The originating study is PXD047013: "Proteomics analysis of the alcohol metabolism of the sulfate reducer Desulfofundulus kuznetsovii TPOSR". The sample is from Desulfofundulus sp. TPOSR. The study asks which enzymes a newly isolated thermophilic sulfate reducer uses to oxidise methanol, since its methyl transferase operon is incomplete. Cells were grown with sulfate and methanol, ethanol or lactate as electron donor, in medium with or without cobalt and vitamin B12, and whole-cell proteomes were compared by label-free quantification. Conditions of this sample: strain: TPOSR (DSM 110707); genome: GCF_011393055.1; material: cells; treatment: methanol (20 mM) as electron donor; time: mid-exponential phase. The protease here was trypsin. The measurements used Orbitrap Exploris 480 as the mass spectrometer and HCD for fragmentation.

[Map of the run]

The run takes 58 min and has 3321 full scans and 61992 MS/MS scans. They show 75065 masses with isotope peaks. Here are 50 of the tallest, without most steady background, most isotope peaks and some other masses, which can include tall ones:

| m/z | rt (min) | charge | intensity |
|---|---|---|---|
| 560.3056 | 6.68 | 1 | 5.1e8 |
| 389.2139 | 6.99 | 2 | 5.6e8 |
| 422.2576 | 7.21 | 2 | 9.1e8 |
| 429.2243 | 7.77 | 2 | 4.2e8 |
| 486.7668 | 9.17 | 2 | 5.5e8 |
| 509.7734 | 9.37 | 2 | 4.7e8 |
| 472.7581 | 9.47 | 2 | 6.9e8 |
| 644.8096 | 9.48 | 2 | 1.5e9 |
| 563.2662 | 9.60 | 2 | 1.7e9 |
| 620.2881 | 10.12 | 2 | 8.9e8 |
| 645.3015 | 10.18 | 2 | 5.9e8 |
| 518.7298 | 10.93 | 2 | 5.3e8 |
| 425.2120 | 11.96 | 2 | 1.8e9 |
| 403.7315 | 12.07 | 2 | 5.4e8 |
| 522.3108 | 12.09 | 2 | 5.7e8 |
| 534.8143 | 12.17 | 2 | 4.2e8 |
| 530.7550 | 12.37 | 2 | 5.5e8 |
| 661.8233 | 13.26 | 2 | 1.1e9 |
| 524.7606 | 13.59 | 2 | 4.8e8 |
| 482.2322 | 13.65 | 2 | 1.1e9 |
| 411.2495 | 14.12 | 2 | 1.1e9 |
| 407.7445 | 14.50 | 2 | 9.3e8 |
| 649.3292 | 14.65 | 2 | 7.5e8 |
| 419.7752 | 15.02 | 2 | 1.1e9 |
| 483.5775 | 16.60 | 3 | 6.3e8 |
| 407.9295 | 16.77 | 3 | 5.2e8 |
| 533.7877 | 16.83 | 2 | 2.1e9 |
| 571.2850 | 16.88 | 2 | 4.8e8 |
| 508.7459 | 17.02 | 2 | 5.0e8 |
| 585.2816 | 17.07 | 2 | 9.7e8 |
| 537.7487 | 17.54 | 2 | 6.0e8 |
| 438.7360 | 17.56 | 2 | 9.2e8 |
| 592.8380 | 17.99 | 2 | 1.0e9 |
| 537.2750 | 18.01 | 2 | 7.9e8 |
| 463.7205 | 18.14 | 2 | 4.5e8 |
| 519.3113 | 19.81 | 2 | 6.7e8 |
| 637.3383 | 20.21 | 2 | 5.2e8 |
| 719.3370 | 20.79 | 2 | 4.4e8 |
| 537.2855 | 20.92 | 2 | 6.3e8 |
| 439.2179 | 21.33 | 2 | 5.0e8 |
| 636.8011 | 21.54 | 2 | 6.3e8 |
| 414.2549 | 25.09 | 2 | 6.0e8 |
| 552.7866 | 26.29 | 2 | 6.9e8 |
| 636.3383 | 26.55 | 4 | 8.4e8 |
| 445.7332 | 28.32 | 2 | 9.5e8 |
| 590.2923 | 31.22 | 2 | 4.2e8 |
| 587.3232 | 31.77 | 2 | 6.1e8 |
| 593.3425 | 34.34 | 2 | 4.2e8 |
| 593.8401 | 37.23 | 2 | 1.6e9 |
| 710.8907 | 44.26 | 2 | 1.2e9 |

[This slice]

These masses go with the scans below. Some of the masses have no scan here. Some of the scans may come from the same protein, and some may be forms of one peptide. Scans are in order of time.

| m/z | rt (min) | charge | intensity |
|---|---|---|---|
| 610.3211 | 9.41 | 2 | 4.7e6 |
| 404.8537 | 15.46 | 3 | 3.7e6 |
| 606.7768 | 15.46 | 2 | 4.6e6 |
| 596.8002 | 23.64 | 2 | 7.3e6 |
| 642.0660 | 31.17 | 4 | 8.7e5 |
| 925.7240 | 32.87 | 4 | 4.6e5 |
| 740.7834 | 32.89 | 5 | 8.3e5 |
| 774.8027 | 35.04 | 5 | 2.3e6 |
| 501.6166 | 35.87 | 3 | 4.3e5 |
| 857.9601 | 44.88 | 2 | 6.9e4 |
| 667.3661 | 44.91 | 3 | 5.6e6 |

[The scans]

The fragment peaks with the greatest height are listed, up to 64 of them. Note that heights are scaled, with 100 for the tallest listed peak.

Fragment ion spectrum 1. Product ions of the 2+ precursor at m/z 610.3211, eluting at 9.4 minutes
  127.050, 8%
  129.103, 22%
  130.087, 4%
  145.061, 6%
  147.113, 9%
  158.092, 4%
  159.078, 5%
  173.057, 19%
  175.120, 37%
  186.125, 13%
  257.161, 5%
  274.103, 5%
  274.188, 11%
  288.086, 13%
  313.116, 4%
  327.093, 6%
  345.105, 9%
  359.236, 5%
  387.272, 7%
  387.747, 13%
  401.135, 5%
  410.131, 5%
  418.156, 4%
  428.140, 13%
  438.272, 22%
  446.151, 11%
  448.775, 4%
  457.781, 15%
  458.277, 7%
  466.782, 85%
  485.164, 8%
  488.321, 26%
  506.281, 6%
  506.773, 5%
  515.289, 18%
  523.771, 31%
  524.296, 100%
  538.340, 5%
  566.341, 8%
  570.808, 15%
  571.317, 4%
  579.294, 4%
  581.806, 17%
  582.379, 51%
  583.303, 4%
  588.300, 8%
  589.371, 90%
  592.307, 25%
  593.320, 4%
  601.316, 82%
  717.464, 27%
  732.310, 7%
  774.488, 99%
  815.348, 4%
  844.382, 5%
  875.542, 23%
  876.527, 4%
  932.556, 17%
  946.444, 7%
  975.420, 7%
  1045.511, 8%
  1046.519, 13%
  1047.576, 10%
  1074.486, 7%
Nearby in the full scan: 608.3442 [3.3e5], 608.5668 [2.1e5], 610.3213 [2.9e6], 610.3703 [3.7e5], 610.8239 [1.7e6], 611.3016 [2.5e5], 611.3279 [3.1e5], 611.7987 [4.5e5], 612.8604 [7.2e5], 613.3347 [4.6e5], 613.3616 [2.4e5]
Assignment: GDDGTGKTTLVR, probability 0.99
Assignments: y1+ 175.120, y2+ 274.188, y3+ 387.272, y4+ 488.321, y5+ 589.371, y6+ 717.464, y6++ 359.236, y7+ 774.488, y7++ 387.747, y8+ 875.542, y8++ 438.272, y9+ 932.556, y9++ 466.782, y10+ 1047.576, y10++ 524.296, y11++ 581.806, b2+ 173.057, b3+ 288.086, b4+ 345.105, b5+ 446.151, b8+ 732.310, b10+ 946.444, b11+ 1045.511, y1-NH3+ 158.092, y2-NH3+ 257.161, y9-H2O++ 457.781, y10-H2O++ 515.289, b4-H2O+ 327.093, b5-H2O+ 428.140, b6-H2O+ 485.164, b9-H2O+ 815.348, a2+ 145.061, a5+ 418.156, precursor-H2O++ 601.316, internal GT 159.078, internal GK 186.125, internal DGT 274.103

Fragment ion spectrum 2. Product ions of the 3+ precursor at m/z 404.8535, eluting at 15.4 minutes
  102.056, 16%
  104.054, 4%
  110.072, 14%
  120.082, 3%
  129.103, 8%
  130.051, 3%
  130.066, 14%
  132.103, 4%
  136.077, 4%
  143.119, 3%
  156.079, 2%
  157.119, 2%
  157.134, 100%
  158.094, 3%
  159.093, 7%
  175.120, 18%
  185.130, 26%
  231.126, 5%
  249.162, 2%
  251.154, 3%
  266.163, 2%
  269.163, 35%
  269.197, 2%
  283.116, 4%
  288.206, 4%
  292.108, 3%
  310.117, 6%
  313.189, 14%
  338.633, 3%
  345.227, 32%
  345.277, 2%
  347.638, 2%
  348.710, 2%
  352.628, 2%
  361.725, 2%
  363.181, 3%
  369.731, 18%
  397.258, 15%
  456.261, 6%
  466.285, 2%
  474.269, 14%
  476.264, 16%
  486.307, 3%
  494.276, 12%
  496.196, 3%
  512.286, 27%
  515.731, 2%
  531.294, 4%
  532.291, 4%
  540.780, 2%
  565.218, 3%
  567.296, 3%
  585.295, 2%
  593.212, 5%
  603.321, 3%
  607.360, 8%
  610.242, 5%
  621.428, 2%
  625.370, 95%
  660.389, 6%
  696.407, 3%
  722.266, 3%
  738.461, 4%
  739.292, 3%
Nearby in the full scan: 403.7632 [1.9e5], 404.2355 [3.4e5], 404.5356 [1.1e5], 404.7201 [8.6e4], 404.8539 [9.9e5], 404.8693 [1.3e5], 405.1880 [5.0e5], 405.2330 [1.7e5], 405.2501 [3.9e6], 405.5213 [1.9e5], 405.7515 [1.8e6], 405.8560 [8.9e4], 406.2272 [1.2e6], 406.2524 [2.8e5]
Assignment: GDHWNEEGLR, probability 0.99
Assignments: y1+ 175.120, y2+ 288.206, y3+ 345.227, y4+ 474.269, y5+ 603.321, b3+ 310.117, b4+ 496.196, b5+ 610.242, b6+ 739.292, y1-NH3+ 158.094, y4-H2O+ 456.261, y5-H2O+ 585.295, b3-H2O+ 292.108, b5-NH3+ 593.212, b6-NH3+ 722.266, immonium E 102.056, immonium H 110.072, immonium W 159.093

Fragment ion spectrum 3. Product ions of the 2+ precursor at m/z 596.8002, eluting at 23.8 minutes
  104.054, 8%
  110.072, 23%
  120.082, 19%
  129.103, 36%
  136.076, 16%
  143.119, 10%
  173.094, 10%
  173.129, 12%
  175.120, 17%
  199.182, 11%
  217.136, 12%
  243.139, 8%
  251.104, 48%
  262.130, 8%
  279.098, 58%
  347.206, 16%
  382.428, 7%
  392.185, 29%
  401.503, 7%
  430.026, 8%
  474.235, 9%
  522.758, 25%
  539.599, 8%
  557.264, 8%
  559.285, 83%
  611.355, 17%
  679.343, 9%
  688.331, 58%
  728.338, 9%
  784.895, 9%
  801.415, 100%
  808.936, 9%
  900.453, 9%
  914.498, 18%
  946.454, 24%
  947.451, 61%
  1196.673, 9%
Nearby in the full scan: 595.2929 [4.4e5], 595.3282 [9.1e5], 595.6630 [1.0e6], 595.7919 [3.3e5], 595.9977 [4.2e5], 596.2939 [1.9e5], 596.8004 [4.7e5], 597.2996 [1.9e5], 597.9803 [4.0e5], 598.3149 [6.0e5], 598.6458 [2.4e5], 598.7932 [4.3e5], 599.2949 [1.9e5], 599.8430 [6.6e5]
Assignment: DYIIEPDATR, probability 0.99
Assignments: y1+ 175.120, y3+ 347.206, y5+ 559.285, y6+ 688.331, y7+ 801.415, y8+ 914.498, b2+ 279.098, b3+ 392.185, a2+ 251.104, internal AT 173.094, immonium Y 136.076

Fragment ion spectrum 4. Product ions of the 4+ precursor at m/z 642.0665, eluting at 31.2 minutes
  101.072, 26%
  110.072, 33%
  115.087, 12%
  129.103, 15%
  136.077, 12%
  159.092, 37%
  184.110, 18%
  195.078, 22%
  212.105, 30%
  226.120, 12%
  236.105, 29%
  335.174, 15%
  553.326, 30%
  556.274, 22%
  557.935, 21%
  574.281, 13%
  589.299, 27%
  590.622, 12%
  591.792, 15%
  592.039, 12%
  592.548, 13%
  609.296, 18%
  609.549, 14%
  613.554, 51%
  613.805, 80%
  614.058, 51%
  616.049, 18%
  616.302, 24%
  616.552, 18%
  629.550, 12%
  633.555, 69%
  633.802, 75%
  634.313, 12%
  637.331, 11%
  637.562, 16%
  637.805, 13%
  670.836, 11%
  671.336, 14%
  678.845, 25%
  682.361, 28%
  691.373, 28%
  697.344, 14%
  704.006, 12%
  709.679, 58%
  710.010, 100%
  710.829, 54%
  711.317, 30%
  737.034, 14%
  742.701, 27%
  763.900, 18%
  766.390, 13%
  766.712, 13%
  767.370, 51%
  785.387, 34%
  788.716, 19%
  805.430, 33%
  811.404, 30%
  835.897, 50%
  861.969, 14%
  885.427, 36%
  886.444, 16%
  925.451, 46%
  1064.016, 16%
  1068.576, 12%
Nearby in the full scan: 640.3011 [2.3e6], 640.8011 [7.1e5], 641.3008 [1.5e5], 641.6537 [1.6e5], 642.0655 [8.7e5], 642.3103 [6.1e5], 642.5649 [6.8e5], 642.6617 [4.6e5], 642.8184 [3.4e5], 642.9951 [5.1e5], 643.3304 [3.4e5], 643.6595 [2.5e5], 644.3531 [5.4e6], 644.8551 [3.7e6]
Assignment: NPGAVDEIVHLGDHWNEEGLRAH, probability 0.99
Assignments: y5+ 553.326, y6+ 682.361, y7+ 811.404, y8+ 925.451, y9++ 556.274, y12++ 710.829, y13++ 767.370, y14++ 835.897, y15++ 885.427, y15+++ 590.622, y17+++ 671.336, y18++ 1064.016, y18+++ 709.679, y19+++ 742.701, y20+++ 766.390, y21+++ 785.387, y22++++ 613.554, b2+ 212.105, b2-NH3+ 195.078, a2+ 184.110, precursor-H2O++++ 637.562, precursor-NH3++++ 637.805, internal PGA 226.120, immonium H 110.072, immonium W 159.092, y22++++ isotope 613.805, y22++++ 2nd isotope 614.058, y18+++ isotope 710.010

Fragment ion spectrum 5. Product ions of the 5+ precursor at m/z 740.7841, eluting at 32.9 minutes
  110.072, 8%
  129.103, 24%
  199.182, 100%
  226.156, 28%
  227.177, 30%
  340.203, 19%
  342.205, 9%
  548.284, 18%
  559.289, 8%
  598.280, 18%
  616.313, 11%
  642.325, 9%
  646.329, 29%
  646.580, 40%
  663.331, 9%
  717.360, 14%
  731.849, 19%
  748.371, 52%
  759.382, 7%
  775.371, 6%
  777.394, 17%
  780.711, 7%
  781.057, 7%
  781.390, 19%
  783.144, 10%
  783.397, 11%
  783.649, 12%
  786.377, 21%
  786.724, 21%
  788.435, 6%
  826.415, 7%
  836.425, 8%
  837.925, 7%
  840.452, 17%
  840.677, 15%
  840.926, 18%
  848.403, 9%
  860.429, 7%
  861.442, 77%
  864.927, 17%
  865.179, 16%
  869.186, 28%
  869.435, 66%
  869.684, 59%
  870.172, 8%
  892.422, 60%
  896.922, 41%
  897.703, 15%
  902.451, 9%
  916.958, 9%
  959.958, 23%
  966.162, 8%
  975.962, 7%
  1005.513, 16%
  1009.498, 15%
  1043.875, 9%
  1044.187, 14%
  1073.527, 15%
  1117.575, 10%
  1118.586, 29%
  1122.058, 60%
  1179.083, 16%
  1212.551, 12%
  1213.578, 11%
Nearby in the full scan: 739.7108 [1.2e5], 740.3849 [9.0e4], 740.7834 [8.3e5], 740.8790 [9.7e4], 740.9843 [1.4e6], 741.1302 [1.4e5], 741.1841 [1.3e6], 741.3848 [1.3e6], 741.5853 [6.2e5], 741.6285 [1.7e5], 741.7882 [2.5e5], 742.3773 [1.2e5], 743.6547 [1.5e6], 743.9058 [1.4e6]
Assignment: LLDGTAPHVVDPKNPGAVDEIVHLGDHWNEEGLR, probability 0.90
Assignments: y6+ 717.360, y10+ 1212.551, y11++ 663.331, y12++ 731.849, y13++ 781.390, y14++ 837.925, y15++ 902.451, y16++ 959.958, y17++ 1009.498, y19++ 1073.527, y20++ 1122.058, y20+++ 748.371, y21++ 1179.083, y21+++ 786.377, y23+++ 861.442, y28+++ 1043.875, b2+ 227.177, b3+ 342.205, b11+ 1118.586, a2+ 199.182, internal PK 226.156, internal PKN 340.203, internal PHVVD 548.284, immonium H 110.072

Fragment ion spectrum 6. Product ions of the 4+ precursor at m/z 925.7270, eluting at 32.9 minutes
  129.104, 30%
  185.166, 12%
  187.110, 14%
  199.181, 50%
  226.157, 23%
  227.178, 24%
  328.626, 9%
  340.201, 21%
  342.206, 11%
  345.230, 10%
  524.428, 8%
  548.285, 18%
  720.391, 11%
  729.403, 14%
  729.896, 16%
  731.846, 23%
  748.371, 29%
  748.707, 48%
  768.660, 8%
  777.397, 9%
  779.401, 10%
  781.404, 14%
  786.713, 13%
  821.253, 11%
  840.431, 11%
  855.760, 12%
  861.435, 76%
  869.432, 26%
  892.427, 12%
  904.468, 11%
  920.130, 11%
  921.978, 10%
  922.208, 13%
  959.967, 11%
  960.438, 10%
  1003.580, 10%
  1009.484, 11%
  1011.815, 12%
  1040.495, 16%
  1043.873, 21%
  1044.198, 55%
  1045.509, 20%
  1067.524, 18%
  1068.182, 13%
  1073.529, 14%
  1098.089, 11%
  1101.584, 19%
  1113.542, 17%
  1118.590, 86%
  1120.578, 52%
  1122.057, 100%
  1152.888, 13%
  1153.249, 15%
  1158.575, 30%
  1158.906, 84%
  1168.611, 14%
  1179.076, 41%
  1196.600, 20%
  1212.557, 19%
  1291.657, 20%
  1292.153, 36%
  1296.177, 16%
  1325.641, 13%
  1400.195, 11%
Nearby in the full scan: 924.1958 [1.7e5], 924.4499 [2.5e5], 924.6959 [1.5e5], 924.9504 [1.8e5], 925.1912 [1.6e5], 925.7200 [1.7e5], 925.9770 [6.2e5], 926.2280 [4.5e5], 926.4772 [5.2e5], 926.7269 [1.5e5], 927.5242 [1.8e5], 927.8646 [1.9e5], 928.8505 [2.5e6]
The same neutral mass as scan 5, in a different charge state and at about the same time. Shared peaks include that scan's y16++, y17++, y19++, y20++, y20+++, y21++, y23+++ and y28+++.
Assignment: LLDGTAPHVVDPKNPGAVDEIVHLGDHWNEEGLR, probability 0.90
Assignments: y3+ 345.230, y8+ 1040.495, y10+ 1212.557, y11+ 1325.641, y12++ 731.846, y16++ 959.967, y17++ 1009.484, y19++ 1073.529, y20++ 1122.057, y20+++ 748.371, y21++ 1179.076, y23++ 1291.657, y23+++ 861.435, y28+++ 1043.873, y29+++ 1067.524, y31++++ 840.431, y32+++ 1158.575, b2+ 227.178, b3+ 342.206, b10+ 1003.580, b11+ 1118.590, b14++ 729.403, y20-NH3++ 1113.542, b14-H2O++ 720.391, a2+ 199.181, internal PK 226.157, internal PKN 340.201, internal PHVVD 548.285, y20+++ isotope 748.707, y32+++ isotope 1158.906, y23++ isotope 1292.153

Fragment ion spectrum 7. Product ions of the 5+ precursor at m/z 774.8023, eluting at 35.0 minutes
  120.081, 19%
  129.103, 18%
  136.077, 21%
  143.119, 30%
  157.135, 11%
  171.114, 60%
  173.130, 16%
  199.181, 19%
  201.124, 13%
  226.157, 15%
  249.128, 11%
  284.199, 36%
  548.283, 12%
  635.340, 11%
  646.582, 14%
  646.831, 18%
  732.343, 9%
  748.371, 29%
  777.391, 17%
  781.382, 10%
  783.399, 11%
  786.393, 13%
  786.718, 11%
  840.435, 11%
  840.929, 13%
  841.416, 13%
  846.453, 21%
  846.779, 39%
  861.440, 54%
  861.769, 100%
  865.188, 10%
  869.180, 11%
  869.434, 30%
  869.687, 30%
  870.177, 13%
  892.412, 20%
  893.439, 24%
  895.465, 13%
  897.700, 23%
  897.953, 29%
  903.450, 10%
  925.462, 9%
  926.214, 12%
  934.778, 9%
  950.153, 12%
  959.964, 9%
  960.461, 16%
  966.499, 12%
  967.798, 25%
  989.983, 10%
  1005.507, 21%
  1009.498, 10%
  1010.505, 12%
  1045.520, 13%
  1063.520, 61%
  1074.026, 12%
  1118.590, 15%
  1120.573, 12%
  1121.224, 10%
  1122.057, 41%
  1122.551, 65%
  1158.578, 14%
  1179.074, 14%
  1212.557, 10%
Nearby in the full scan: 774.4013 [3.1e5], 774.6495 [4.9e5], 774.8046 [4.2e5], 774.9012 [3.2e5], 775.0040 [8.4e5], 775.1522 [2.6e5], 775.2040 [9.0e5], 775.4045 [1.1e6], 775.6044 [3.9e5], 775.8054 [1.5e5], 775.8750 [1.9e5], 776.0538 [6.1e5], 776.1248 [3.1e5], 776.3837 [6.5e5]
Compared with scan 5, the neutral mass is about 170.09 Da heavier. Recurring here: that scan's y13++, y16++, y17++, y20++, y20+++, y21++, y21+++ and y23+++.
Assignment: VALLDGTAPHVVDPKNPGAVDEIVHLGDHWNEEGLR, probability 0.90
Assignments: y7+ 903.450, y10+ 1212.557, y13++ 781.382, y16++ 959.964, y17++ 1009.498, y20++ 1122.057, y20+++ 748.371, y21++ 1179.074, y21+++ 786.393, y23+++ 861.440, y32+++ 1158.578, b2+ 171.114, b3+ 284.199, y15-H2O++ 893.439, a2+ 143.119, y23+++ isotope 861.769, y16++ isotope 960.461, y20++ isotope 1122.551

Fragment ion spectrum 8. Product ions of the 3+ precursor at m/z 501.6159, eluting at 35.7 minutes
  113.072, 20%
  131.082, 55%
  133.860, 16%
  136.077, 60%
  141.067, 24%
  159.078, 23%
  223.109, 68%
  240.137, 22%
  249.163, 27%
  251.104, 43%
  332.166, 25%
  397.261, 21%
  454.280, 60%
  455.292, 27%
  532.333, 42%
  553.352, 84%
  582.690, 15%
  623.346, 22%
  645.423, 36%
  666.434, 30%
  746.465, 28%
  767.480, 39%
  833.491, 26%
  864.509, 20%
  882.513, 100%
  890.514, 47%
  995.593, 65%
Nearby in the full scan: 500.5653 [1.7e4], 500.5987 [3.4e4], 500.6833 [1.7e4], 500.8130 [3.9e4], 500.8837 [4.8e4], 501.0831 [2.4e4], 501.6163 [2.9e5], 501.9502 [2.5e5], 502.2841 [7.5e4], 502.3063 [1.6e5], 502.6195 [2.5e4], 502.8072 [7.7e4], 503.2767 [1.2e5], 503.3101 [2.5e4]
Assignment: GTVSYLDTIVGHLK, probability 0.99
Assignments: y3+ 397.261, y4+ 454.280, y5+ 553.352, y6+ 666.434, y7+ 767.480, y8+ 882.513, y9+ 995.593, y11++ 623.346, b2+ 159.078, y8-H2O+ 864.509, b2-H2O+ 141.067, b3-H2O+ 240.137, a2+ 131.082, internal SY-CO 223.109, internal SY 251.104, immonium Y 136.077

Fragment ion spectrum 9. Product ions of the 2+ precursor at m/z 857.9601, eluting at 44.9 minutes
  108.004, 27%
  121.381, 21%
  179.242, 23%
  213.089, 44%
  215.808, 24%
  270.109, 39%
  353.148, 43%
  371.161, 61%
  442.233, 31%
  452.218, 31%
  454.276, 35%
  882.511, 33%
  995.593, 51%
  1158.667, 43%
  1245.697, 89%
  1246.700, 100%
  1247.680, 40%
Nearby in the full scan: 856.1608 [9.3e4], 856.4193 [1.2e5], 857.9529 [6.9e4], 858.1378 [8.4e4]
Compared with scan 8, this peptide measures about 212.08 Da heavier. The peaks in common include that scan's y4+, y8+ and y9+. Moved by the same mass: that scan's b2+ to 371.161 (b4+ here).
Assignment: PDGTVSYLDTIVGHLK, probability 0.99
Assignments: y4+ 454.276, y8+ 882.511, y9+ 995.593, y10+ 1158.667, y11+ 1245.697, b2+ 213.089, b3+ 270.109, b4+ 371.161, b4-H2O+ 353.148, b5-H2O+ 452.218, y11+ isotope 1246.700

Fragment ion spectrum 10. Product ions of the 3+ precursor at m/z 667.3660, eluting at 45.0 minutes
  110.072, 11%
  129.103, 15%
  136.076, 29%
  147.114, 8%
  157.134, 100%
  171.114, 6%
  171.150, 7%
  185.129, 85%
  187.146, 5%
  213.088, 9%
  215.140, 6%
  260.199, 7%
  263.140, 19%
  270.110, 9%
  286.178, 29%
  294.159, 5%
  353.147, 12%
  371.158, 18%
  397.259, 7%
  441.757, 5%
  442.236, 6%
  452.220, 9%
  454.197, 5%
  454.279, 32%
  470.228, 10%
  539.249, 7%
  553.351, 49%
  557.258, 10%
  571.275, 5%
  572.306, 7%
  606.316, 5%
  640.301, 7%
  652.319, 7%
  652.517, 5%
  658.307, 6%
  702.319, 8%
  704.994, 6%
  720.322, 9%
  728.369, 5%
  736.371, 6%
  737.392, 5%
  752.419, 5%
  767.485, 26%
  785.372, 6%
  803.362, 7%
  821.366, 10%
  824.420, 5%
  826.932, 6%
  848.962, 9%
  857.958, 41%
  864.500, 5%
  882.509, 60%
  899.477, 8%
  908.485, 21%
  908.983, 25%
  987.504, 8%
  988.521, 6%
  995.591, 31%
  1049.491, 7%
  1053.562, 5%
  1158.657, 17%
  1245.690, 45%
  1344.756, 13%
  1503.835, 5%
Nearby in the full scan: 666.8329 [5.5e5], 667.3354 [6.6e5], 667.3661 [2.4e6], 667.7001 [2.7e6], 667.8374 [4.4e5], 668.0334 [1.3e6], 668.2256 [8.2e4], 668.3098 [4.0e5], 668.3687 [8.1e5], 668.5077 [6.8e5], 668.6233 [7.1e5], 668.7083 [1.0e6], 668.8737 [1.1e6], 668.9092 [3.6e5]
Against scan 9, this peptide measures about 285.17 Da heavier. Recurring here: that scan's y4+, y8+, y9+, y10+ and y11+.
Assignment: AITPDGTVSYLDTIVGHLK, probability 0.99
Assignments: y1+ 147.114, y2+ 260.199, y3+ 397.259, y4+ 454.279, y5+ 553.351, y7+ 767.485, y8+ 882.509, y8++ 441.757, y9+ 995.591, y10+ 1158.657, y11+ 1245.690, y12+ 1344.756, y16++ 857.958, y16+++ 572.306, y17++ 908.485, b2+ 185.129, b3+ 286.178, y1-H2O+ 129.103, y8-H2O+ 864.500, y16-H2O++ 848.962, y17-H2O++ 899.477, b8-H2O+ 737.392, b9-H2O+ 824.420, a2+ 157.134, internal IT-CO 187.146, internal PD 213.088, internal IT 215.140, internal PDG 270.110, internal VGH 294.159, internal TPDG 371.158, internal PDGTV 470.228, internal PDGTVS 557.258, immonium H 110.072, immonium Y 136.076, y17++ isotope 908.983

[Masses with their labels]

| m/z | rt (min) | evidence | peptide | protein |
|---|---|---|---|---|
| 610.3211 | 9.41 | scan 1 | GDDGTGKTTLVR | Uncharacterized protein (A0A1M6JJZ0) |
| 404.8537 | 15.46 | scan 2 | GDHWNEEGLR | Uncharacterized protein (A0A1M6JJZ0) |
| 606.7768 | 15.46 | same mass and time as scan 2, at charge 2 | GDHWNEEGLR | Uncharacterized protein (A0A1M6JJZ0) |
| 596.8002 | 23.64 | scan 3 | DYIIEPDATR | Uncharacterized protein (A0A1M6JJZ0) |
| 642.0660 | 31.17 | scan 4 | NPGAVDEIVHLGDHWNEEGLRAH | Uncharacterized protein (A0A1M6JJZ0) |
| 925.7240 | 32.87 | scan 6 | LLDGTAPHVVDPKNPGAVDEIVHLGDHWNEEGLR | Uncharacterized protein (A0A1M6JJZ0) |
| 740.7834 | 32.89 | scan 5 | LLDGTAPHVVDPKNPGAVDEIVHLGDHWNEEGLR | Uncharacterized protein (A0A1M6JJZ0) |
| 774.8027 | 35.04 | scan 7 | VALLDGTAPHVVDPKNPGAVDEIVHLGDHWNEEGLR | Uncharacterized protein (A0A1M6JJZ0) |
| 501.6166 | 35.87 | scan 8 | GTVSYLDTIVGHLK | Uncharacterized protein (A0A1M6JJZ0) |
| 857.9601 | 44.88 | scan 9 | PDGTVSYLDTIVGHLK | Uncharacterized protein (A0A1M6JJZ0) |
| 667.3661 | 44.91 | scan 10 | AITPDGTVSYLDTIVGHLK | Uncharacterized protein (A0A1M6JJZ0) |

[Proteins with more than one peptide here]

- Scans 1, 2, 3, 4, 5, 6, 7, 8, 9 and 10: 9 peptides of Uncharacterized protein (SAMN02745219_02629, A0A1M6JJZ0, Desulfofundulus thermosubterraneus). These scans cover residues 24-33, 85-122, 200-218 and 225-236 of its 371 residues.